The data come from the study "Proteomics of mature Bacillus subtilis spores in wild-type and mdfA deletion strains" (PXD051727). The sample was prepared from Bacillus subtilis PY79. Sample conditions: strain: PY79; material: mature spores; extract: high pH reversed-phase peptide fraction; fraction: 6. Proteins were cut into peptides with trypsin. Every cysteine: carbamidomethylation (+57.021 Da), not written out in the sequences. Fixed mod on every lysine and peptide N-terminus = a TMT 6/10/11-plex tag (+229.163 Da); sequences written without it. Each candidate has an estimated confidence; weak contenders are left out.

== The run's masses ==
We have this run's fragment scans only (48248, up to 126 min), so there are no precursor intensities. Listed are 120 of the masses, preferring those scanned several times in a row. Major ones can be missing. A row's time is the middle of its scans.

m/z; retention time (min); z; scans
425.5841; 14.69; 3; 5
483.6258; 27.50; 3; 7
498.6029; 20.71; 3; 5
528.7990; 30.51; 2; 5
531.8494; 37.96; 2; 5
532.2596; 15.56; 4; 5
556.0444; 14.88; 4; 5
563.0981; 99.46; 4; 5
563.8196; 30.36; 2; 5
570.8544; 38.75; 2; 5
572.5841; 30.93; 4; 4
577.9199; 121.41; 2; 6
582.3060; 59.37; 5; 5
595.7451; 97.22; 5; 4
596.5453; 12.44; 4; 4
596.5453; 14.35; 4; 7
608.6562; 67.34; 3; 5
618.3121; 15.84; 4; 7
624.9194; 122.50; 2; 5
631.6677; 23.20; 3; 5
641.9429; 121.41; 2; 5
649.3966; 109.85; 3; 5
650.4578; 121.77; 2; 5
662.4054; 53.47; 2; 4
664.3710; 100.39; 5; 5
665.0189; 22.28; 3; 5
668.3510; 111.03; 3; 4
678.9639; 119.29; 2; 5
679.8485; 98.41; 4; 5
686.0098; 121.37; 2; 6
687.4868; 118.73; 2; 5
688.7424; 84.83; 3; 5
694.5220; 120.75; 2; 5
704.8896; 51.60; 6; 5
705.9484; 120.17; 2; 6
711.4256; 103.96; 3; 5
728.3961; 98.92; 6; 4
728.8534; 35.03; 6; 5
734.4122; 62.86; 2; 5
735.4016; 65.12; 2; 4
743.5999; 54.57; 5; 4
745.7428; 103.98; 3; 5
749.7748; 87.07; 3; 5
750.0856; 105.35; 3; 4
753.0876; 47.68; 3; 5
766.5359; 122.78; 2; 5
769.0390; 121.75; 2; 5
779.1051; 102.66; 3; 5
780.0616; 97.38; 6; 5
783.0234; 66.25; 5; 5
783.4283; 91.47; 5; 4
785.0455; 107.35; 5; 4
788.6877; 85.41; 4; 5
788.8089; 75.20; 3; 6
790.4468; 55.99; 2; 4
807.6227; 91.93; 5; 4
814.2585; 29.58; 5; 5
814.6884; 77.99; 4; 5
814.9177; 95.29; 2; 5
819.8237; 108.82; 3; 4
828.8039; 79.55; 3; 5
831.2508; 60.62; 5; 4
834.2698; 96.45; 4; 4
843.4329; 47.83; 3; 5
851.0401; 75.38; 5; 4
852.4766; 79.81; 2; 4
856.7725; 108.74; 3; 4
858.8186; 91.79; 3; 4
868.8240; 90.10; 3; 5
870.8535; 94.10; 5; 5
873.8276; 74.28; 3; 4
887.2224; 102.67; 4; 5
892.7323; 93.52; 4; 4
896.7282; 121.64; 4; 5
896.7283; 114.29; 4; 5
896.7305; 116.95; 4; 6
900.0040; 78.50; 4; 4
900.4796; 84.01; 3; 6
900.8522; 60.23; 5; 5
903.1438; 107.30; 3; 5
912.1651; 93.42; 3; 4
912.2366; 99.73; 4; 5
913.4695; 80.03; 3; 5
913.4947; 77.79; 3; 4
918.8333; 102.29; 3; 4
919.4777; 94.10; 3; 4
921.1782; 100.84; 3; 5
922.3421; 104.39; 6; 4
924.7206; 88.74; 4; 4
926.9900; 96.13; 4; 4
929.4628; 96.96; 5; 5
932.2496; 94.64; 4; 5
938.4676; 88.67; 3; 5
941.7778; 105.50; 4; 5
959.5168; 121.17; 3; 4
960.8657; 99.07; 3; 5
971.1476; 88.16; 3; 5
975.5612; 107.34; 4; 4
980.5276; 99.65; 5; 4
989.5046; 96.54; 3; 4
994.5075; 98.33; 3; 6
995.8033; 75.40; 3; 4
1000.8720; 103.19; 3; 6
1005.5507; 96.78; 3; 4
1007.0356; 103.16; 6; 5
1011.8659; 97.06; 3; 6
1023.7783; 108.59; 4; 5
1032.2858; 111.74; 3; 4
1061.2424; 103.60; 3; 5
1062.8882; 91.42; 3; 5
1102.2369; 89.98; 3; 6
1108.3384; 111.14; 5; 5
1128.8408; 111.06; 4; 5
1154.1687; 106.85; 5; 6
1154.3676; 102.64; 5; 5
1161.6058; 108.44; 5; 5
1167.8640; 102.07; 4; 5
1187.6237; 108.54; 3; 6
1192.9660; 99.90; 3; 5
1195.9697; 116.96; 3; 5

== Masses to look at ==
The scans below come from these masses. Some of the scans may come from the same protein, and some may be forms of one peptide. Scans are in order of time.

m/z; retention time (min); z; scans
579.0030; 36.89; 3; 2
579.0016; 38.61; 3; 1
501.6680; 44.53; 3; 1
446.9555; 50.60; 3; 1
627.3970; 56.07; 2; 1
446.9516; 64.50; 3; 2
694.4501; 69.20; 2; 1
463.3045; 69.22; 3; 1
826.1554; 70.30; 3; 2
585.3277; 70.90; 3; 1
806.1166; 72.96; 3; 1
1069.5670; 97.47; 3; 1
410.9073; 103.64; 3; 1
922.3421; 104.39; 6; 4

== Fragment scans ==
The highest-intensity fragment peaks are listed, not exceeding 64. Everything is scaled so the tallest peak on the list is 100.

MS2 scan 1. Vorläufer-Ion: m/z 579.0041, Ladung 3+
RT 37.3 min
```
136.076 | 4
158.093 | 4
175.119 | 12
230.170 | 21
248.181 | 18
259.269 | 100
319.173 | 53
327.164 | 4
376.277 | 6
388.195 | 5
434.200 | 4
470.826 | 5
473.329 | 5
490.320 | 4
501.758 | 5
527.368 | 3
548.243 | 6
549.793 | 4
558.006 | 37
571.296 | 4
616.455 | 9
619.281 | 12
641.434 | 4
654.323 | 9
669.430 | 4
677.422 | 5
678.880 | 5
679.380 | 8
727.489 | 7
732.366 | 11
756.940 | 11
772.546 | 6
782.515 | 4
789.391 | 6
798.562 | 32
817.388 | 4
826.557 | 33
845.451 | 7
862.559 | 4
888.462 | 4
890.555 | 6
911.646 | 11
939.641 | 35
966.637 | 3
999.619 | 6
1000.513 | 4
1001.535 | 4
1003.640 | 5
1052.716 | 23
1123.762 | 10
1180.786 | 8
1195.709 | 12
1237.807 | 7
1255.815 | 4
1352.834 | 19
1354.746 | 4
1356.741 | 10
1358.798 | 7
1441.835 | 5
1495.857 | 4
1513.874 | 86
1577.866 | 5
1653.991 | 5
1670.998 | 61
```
Matched peaks:
m/z 175.119: y(1)
m/z 319.173: y(3)
m/z 434.200: y(4)
m/z 548.243: y(6)
m/z 619.281: y(7)
m/z 732.366: y(8)
m/z 845.451: y(9)
m/z 1001.535: y(11)
m/z 1358.798: y(12)
m/z 890.555: b(4)
m/z 1003.640: b(5)
m/z 158.093: y(1)-NH3
m/z 727.489: b(3)-CH4SO
m/z 826.557: b(4)-CH4SO
m/z 939.641: b(5)-CH4SO
m/z 1123.762: b(7)-CH4SO
m/z 1180.786: b(8)-CH4SO
m/z 1237.807: b(9)-CH4SO
m/z 1352.834: b(10)-CH4SO
m/z 862.559: a(4)
m/z 230.170: cleaved tag
Proposed peptide: M(ox)KGVILAGGN(deam)GSR
Est. probability: 99%
Competing matches: none close

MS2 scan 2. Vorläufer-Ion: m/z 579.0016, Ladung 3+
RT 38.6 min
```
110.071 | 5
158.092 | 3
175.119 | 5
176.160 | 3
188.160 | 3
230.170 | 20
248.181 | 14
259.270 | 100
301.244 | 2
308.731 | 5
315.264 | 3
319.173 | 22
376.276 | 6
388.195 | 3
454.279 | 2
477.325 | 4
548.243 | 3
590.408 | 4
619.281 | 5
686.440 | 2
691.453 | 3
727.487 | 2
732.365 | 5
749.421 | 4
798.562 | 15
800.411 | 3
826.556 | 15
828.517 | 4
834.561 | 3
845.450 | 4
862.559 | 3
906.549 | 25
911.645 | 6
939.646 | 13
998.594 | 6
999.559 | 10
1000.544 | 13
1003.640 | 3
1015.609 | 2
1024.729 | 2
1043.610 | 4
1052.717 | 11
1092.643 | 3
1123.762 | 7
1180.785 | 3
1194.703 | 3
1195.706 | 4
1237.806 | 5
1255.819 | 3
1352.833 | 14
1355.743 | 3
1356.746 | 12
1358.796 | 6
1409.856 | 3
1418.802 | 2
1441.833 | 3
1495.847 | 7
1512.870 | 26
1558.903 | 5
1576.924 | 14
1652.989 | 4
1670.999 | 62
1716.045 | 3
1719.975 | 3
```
Same precursor as scan 1. Recurring here: that scan's b(5), y(1), y(3), y(6), y(7), y(8), y(9) and y(12).
Matched peaks:
m/z 175.119: y(1)
m/z 319.173: y(3)
m/z 548.243: y(6)
m/z 619.281: y(7)
m/z 732.365: y(8)
m/z 845.450: y(9)
m/z 1358.796: y(12)
m/z 1003.640: b(5)
m/z 158.092: y(1)-NH3
m/z 727.487: b(3)-CH4SO
m/z 826.556: b(4)-CH4SO
m/z 939.646: b(5)-CH4SO
m/z 1123.762: b(7)-CH4SO
m/z 1180.785: b(8)-CH4SO
m/z 1237.806: b(9)-CH4SO
m/z 1352.833: b(10)-CH4SO
m/z 1409.856: b(11)-CH4SO
m/z 230.170: cleaved tag
Proposed peptide: M(ox)KGVILAGGN(deam)GSR
Est. probability: 90%
Competing matches: none close

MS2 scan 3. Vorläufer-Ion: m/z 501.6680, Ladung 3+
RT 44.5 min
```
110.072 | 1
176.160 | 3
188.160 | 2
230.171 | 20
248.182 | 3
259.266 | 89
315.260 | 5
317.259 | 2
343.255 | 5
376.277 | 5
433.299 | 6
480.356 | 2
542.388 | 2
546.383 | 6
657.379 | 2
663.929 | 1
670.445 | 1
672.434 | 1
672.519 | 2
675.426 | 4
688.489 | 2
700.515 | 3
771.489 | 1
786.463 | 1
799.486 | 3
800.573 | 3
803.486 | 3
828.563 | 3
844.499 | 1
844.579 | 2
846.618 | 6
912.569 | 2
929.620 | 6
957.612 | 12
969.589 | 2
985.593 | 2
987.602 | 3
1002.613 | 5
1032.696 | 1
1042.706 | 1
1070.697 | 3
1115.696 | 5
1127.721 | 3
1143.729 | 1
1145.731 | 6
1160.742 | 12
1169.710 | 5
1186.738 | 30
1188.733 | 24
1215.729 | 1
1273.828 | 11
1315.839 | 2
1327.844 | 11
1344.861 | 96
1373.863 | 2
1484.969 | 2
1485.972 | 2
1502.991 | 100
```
Matched peaks:
m/z 376.277: y(1)
m/z 433.299: y(2)
m/z 546.383: y(3)
m/z 675.426: y(4)
m/z 803.486: y(5)
m/z 1160.742: y(6)
m/z 343.255: b(1)
m/z 700.515: b(2)
m/z 957.612: b(4)
m/z 1070.697: b(5)
m/z 1127.721: b(6)
m/z 786.463: y(5)-NH3
m/z 315.260: a(1)
m/z 672.519: a(2)
m/z 800.573: a(3)
m/z 929.620: a(4)
m/z 1042.706: a(5)
m/z 1502.991: precursor
m/z 230.171: cleaved tag
Proposed peptide: LKQELGK
Est. probability: 90%
Competing matches: none close

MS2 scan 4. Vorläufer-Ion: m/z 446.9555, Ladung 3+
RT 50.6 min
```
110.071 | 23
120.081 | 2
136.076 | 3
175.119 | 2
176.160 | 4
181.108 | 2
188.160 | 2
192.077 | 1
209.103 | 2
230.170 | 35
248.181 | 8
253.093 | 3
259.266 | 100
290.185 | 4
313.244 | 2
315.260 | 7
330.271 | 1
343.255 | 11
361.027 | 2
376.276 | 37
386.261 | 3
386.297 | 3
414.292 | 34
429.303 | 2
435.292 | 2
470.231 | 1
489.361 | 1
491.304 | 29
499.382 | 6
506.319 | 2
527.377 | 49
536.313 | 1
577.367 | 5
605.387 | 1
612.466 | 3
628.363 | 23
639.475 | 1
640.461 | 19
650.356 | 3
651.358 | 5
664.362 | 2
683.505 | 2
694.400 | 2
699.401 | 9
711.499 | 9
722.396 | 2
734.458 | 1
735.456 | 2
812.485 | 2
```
Matched peaks:
m/z 376.276: y(1)
m/z 491.304: y(2)
m/z 628.363: y(3)
m/z 699.401: y(4)
m/z 812.485: y(5)
m/z 343.255: b(1)
m/z 414.292: b(2)
m/z 527.377: b(3)
m/z 640.461: b(4)
m/z 711.499: b(5)
m/z 315.260: a(1)
m/z 386.297: a(2)
m/z 499.382: a(3)
m/z 612.466: a(4)
m/z 683.505: a(5)
m/z 181.108: internal-AH-CO
m/z 209.103: internal-AH
m/z 253.093: internal-HD
m/z 110.071: imm(H)
m/z 230.170: cleaved tag
Proposed peptide: IALIAHDK
Est. probability: 99%
Competing matches: none close

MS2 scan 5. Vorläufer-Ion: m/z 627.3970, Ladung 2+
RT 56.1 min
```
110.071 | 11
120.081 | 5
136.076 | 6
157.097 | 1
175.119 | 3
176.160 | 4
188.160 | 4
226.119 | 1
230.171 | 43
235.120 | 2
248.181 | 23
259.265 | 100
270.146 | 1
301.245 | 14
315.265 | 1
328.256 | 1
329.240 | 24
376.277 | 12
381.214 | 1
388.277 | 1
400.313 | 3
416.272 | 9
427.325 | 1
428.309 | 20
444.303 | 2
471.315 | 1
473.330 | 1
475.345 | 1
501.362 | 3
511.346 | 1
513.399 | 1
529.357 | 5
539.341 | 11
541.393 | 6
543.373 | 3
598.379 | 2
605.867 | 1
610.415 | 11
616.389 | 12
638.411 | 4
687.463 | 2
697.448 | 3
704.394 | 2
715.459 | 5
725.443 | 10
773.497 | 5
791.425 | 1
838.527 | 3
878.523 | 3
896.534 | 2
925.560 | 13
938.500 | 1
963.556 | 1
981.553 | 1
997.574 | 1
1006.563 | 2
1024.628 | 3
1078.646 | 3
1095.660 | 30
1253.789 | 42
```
Matched peaks:
m/z 376.277: y(1)
m/z 539.341: y(2)
m/z 638.411: y(3)
m/z 725.443: y(4)
m/z 838.527: y(5)
m/z 925.560: y(6)
m/z 329.240: b(1)
m/z 416.272: b(2)
m/z 529.357: b(3)
m/z 616.389: b(4)
m/z 715.459: b(5)
m/z 878.523: b(6)
m/z 511.346: b(3)-H2O
m/z 598.379: b(4)-H2O
m/z 697.448: b(5)-H2O
m/z 301.245: a(1)
m/z 388.277: a(2)
m/z 501.362: a(3)
m/z 687.463: a(5)
m/z 1253.789: precursor
m/z 136.076: imm(Y)
m/z 230.171: cleaved tag
Proposed peptide: VSISVYK
Est. probability: 99%
Competing matches: none close

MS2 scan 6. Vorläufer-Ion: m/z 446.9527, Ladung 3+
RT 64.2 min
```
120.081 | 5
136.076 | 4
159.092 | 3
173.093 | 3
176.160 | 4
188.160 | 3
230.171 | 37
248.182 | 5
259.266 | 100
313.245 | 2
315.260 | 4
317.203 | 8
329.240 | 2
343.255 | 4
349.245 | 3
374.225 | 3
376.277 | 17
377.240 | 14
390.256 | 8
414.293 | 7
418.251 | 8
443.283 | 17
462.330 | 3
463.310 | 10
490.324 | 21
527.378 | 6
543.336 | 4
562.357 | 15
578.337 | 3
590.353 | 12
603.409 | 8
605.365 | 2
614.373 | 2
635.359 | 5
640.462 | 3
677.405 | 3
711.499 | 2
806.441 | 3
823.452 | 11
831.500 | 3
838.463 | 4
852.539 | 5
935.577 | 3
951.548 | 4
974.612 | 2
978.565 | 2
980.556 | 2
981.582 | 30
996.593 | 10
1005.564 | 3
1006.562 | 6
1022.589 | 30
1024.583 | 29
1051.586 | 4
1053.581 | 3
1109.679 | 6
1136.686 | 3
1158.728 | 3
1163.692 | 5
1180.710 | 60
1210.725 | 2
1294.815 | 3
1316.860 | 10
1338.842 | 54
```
Same precursor as scan 4, but 14 min later. Recurring here: that scan's b(1), b(2), b(3), b(4), b(5) and y(1).
Matched peaks:
m/z 376.277: y(1)
m/z 343.255: b(1)
m/z 414.293: b(2)
m/z 527.378: b(3)
m/z 640.462: b(4)
m/z 711.499: b(5)
m/z 315.260: a(1)
m/z 230.171: cleaved tag
Proposed peptide: IALIAHDK
Est. probability: 90%
Competing matches: none close

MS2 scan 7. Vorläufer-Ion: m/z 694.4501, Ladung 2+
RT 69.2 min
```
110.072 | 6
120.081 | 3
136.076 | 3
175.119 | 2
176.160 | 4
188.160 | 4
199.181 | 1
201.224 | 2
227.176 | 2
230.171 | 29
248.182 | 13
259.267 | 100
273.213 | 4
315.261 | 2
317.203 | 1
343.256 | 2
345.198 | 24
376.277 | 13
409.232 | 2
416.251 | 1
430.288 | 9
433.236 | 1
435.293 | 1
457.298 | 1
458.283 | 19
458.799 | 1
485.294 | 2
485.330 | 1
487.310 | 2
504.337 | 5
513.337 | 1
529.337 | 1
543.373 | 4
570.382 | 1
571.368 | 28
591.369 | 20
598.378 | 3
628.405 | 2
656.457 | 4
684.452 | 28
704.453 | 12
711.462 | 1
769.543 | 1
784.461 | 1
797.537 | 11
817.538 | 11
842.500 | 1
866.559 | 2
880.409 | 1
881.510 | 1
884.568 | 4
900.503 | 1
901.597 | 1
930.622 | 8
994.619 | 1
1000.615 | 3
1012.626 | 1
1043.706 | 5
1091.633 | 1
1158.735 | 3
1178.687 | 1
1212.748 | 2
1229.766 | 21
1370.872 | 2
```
Matched peaks:
m/z 376.277: y(1)
m/z 504.337: y(2)
m/z 591.369: y(3)
m/z 704.453: y(4)
m/z 817.538: y(5)
m/z 930.622: y(6)
m/z 1043.706: y(7)
m/z 345.198: b(1)
m/z 458.283: b(2)
m/z 571.368: b(3)
m/z 684.452: b(4)
m/z 797.537: b(5)
m/z 884.568: b(6)
m/z 1012.626: b(7)
m/z 487.310: y(2)-NH3
m/z 457.298: y(6)-NH3^2+
m/z 866.559: b(6)-H2O
m/z 994.619: b(7)-H2O
m/z 317.203: a(1)
m/z 430.288: a(2)
m/z 543.373: a(3)
m/z 656.457: a(4)
m/z 769.543: a(5)
m/z 199.181: internal-IL-CO
m/z 227.176: internal-IL
m/z 230.171: cleaved tag
Proposed peptide: DILLISQK
Est. probability: 99%
Competing matches: none close

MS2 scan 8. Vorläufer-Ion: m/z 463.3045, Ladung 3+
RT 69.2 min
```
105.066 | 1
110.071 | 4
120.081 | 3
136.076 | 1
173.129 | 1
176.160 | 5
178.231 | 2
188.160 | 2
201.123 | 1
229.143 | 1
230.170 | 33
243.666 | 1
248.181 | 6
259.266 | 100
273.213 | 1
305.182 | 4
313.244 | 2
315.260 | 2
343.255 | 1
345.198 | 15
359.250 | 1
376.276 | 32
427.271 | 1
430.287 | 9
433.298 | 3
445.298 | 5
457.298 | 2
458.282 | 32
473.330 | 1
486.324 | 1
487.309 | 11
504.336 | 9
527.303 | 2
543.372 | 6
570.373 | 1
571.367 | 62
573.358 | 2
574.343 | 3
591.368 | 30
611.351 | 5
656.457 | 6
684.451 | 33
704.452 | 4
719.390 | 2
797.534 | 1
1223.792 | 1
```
The same neutral mass as scan 7, in a different charge state and at about the same time. Recurring here: that scan's b(2), b(3), b(4), b(5), y(1), y(2), y(3) and y(4).
Matched peaks:
m/z 376.276: y(1)
m/z 504.336: y(2)
m/z 591.368: y(3)
m/z 704.452: y(4)
m/z 345.198: b(1)
m/z 458.282: b(2)
m/z 571.367: b(3)
m/z 684.451: b(4)
m/z 797.534: b(5)
m/z 359.250: y(1)-NH3
m/z 486.324: y(2)-H2O
m/z 487.309: y(2)-NH3
m/z 573.358: y(3)-H2O
m/z 574.343: y(3)-NH3
m/z 430.287: a(2)
m/z 543.372: a(3)
m/z 656.457: a(4)
m/z 457.298: precursor-H2O^3+
m/z 173.129: internal-IS-CO
m/z 201.123: internal-IS
m/z 230.170: cleaved tag
Proposed peptide: DILLISQK
Est. probability: 99%
Competing matches: none close

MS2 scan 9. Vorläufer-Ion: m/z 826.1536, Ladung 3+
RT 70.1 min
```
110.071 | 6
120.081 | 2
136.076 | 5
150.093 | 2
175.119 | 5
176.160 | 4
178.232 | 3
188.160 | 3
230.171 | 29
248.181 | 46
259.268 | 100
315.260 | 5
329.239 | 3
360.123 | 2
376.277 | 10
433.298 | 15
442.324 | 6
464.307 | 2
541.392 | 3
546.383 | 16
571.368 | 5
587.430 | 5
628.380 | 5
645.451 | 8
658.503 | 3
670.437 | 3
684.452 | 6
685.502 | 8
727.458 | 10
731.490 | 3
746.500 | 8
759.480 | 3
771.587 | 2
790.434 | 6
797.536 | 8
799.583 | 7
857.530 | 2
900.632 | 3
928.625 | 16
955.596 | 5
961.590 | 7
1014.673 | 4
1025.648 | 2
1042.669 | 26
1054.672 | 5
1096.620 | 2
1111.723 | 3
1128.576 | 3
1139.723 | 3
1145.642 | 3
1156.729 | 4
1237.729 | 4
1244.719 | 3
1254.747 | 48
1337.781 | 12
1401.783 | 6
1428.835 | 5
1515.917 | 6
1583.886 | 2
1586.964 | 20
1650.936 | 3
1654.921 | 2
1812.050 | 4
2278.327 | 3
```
Matched peaks:
m/z 376.277: y(1)
m/z 433.298: y(2)
m/z 546.383: y(3)
m/z 645.451: y(4)
m/z 746.500: y(5)
m/z 961.590: y(7)
m/z 587.430: b(1)
m/z 799.583: b(3)
m/z 928.625: b(4)
m/z 1042.669: b(5)
m/z 1139.723: b(6)
m/z 1254.747: b(7)
m/z 1401.783: b(8)
m/z 857.530: y(6)-NH3
m/z 1025.648: b(5)-NH3
m/z 1237.729: b(7)-NH3
m/z 1337.781: b(8)-CH4SO
m/z 1583.886: b(10)-H2O
m/z 658.503: a(2)
m/z 771.587: a(3)
m/z 900.632: a(4)
m/z 1014.673: a(5)
m/z 1111.723: a(6)
m/z 360.123: internal-PDM(ox)
m/z 230.171: cleaved tag
Proposed peptide: KVLENPDM(ox)ISQTVLGK isolated at M+1
Est. probability: 99%
Competing matches: none close

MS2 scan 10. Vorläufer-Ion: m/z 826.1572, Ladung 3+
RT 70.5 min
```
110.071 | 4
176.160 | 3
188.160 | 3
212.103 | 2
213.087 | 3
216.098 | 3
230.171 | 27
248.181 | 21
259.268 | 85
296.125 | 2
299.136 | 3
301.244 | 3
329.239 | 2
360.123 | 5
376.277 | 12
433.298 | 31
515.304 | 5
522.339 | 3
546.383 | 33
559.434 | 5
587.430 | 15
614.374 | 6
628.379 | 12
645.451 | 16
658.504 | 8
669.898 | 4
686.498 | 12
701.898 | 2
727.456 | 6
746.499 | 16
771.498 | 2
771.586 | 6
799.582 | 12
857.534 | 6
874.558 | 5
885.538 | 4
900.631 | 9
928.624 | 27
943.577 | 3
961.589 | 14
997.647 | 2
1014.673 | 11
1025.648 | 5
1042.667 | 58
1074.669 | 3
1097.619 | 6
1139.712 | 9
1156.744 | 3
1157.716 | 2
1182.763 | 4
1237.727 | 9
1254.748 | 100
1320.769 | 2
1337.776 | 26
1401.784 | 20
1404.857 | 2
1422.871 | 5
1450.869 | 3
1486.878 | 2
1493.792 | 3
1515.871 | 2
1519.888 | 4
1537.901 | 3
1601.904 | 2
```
Matched peaks:
m/z 376.277: y(1)
m/z 433.298: y(2)
m/z 546.383: y(3)
m/z 645.451: y(4)
m/z 746.499: y(5)
m/z 874.558: y(6)
m/z 961.589: y(7)
m/z 1074.669: y(8)
m/z 587.430: b(1)
m/z 686.498: b(2)
m/z 799.582: b(3)
m/z 928.624: b(4)
m/z 1042.667: b(5)
m/z 1139.712: b(6)
m/z 1254.748: b(7)
m/z 1401.784: b(8)
m/z 1601.904: b(10)
m/z 857.534: y(6)-NH3
m/z 943.577: y(7)-H2O
m/z 1157.716: y(9)-CH4SO
m/z 1025.648: b(5)-NH3
m/z 1237.727: b(7)-NH3
m/z 1450.869: b(9)-CH4SO
m/z 1537.901: b(10)-CH4SO
m/z 559.434: a(1)
m/z 658.504: a(2)
m/z 771.586: a(3)
m/z 900.631: a(4)
m/z 1014.673: a(5)
m/z 212.103: internal-NP
m/z 213.087: internal-PD
m/z 216.098: internal-SQ
m/z 360.123: internal-PDM(ox)
m/z 230.171: cleaved tag
Proposed peptide: KVLENPDM(ox)ISQTVLGK isolated at M+1
Est. probability: 99%
Competing matches: none close

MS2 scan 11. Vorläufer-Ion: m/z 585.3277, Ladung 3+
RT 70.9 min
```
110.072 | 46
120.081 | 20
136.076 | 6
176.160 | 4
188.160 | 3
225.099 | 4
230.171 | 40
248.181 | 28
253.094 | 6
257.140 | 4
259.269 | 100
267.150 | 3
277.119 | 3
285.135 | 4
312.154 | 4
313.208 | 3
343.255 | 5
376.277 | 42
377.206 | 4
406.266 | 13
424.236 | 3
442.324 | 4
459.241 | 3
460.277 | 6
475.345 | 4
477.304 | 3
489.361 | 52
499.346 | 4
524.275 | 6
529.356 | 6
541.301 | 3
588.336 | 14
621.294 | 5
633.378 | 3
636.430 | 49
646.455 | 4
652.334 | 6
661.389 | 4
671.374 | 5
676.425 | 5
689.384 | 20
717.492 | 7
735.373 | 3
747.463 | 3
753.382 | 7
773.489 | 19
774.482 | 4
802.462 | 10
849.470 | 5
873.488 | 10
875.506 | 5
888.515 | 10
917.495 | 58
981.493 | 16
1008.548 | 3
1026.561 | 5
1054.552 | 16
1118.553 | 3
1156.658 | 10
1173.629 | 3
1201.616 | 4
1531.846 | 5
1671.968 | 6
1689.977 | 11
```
Matched peaks:
m/z 376.277: y(1)
m/z 489.361: y(2)
m/z 636.430: y(3)
m/z 773.489: y(4)
m/z 888.515: y(5)
m/z 377.206: b(1)
m/z 524.275: b(2)
m/z 652.334: b(3)
m/z 753.382: b(4)
m/z 981.493: b(6)
m/z 1118.553: b(7)
m/z 460.277: b(2)-CH4SO
m/z 588.336: b(3)-CH4SO
m/z 689.384: b(4)-CH4SO
m/z 735.373: b(4)-H2O
m/z 917.495: b(6)-CH4SO
m/z 1054.552: b(7)-CH4SO
m/z 1201.616: b(8)-CH4SO
m/z 110.072: imm(H)
m/z 120.081: imm(F)
m/z 230.171: cleaved tag
Proposed peptide: M(ox)FQTLDHFLK
Est. probability: 99%
Competing matches: none close

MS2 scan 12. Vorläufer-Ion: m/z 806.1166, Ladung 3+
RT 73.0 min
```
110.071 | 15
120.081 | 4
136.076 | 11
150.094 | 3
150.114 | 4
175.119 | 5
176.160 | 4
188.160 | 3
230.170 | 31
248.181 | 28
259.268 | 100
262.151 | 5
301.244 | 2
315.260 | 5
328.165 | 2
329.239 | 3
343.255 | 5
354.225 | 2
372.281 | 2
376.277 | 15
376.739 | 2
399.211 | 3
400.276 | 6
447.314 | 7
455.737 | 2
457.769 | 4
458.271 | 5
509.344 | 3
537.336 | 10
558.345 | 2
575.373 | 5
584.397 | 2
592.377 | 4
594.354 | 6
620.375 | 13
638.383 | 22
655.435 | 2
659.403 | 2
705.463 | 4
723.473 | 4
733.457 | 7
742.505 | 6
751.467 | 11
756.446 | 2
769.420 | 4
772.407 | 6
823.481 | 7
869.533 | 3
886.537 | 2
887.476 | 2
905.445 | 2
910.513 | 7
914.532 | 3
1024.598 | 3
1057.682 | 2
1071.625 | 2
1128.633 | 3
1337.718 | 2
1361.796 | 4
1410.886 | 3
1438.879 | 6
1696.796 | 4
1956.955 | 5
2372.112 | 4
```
Matched peaks:
m/z 175.119: y(1)
m/z 887.476: y(8)
m/z 400.276: b(2)
m/z 537.336: b(3)
m/z 638.383: b(4)
m/z 751.467: b(5)
m/z 914.532: b(6)
m/z 457.769: b(6)^2+
m/z 823.481: y(8)-CH4SO
m/z 910.513: y(9)-CH4SO
m/z 1337.718: y(14)-CH4SO
m/z 620.375: b(4)-H2O
m/z 733.457: b(5)-H2O
m/z 372.281: a(2)
m/z 509.344: a(3)
m/z 723.473: a(5)
m/z 886.537: a(6)
m/z 110.071: imm(H)
m/z 136.076: imm(Y)
m/z 230.170: cleaved tag
m/z 458.271: b(6)^2+ isotope
Proposed peptide: GLHTLYVGGEALSPALM(ox)NAVR isolated at M+2
Est. probability: 75%
Competing matches: something unlisted (prob. 25%)

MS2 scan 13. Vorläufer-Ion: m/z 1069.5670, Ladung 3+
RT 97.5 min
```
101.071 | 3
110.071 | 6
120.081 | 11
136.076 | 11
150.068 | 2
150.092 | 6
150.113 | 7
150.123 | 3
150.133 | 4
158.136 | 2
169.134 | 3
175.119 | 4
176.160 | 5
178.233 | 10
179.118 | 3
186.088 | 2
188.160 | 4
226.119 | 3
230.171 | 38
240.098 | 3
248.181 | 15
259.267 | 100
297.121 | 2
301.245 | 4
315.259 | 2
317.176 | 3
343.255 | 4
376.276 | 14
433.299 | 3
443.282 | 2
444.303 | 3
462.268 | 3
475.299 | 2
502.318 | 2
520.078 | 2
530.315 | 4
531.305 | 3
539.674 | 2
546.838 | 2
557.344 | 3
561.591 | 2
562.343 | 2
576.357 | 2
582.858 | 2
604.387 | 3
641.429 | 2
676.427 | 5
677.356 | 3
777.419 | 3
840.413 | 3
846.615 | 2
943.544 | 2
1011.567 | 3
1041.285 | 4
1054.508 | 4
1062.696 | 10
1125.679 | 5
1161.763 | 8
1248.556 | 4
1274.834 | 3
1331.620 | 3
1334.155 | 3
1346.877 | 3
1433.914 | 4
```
Matched peaks:
m/z 376.276: y(1)
m/z 846.615: y(3)
m/z 1062.696: y(5)
m/z 1161.763: y(6)
m/z 443.282: b(2)
m/z 530.315: b(3)
m/z 677.356: b(4)
m/z 840.413: b(5)
m/z 1054.508: b(7)-CH4SO
m/z 301.245: a(1)
m/z 502.318: a(3)
m/z 101.071: imm(Q)
m/z 120.081: imm(F)
m/z 136.076: imm(Y)
m/z 230.171: cleaved tag
Proposed peptide: VNSM(ox)YYDEFQSYSAIVSELKK isolated at M+2
Est. probability: 90%
Competing matches: none close

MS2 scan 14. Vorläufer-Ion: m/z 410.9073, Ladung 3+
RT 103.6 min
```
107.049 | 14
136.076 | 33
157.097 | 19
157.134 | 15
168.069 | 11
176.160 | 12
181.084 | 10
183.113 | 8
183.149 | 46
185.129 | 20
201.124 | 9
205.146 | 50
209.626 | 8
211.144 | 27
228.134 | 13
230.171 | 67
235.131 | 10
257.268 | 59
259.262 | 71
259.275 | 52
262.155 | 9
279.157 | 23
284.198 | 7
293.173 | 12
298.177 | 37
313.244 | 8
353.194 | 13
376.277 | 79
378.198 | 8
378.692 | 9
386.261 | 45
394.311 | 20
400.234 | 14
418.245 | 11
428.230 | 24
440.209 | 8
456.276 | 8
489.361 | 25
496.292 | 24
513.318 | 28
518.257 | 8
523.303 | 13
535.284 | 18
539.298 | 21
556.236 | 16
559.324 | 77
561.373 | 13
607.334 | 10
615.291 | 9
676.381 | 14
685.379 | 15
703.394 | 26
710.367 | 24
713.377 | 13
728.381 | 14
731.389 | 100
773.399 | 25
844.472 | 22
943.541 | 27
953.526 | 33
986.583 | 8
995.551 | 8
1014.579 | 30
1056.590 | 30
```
Matched peaks: no ion series assigned
Proposed peptide: unidentified

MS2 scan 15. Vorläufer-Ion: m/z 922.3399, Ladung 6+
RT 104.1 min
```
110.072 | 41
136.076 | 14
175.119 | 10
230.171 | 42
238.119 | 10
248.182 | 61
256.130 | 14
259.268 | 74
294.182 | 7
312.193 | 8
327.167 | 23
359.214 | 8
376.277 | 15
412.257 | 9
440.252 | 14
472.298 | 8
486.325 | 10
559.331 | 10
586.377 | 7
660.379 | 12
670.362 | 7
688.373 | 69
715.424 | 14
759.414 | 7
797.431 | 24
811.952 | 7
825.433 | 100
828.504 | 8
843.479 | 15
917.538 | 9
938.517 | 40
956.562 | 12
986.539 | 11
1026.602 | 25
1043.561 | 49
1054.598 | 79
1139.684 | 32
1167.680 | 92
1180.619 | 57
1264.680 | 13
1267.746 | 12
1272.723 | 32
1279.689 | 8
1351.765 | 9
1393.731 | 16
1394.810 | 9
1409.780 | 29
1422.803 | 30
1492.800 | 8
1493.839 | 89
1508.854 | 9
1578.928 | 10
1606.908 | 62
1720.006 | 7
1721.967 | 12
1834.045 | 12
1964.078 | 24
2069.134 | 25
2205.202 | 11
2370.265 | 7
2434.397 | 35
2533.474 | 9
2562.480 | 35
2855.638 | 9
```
Matched peaks: no ion series assigned
Proposed peptide: unidentified

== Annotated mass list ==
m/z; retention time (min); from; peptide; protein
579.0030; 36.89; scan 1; M(ox)KGVILAGGN(deam)GSR; rmlA
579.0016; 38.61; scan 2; M(ox)KGVILAGGN(deam)GSR; rmlA
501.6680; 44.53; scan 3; LKQELGK; -
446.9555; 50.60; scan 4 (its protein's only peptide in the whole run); IALIAHDK; mgsA (rests on one peptide)
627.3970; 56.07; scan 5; VSISVYK; yydD
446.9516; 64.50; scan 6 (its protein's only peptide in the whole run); IALIAHDK; mgsA (rests on one peptide)
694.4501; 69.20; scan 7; DILLISQK; rmlA
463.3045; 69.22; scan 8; DILLISQK; rmlA
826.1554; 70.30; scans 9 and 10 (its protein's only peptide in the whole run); KVLENPDM(ox)ISQTVLGK isolated at M+1; floA (rests on one peptide)
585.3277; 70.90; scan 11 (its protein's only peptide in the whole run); M(ox)FQTLDHFLK; yrdA (rests on one peptide)
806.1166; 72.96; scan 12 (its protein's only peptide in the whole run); GLHTLYVGGEALSPALM(ox)NAVR isolated at M+2 (uncertain); ppsE, if the peptide is right (rests on one peptide)
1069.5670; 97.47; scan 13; VNSM(ox)YYDEFQSYSAIVSELKK isolated at M+2; yydD
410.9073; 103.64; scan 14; unknown; -
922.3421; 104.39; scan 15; unknown; -

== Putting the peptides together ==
- Scans 1, 2, 7 and 8: 2 peptides of Glucose-1-phosphate thymidylyltransferase (rmlA, P39629). These scans cover residues 1-13 and 48-55 of its 246 residues.
- Scans 5 and 13: 2 peptides of Uncharacterized protein YydD (yydD, Q45598). These scans cover residues 120-126 and 416-436 of its 586 residues.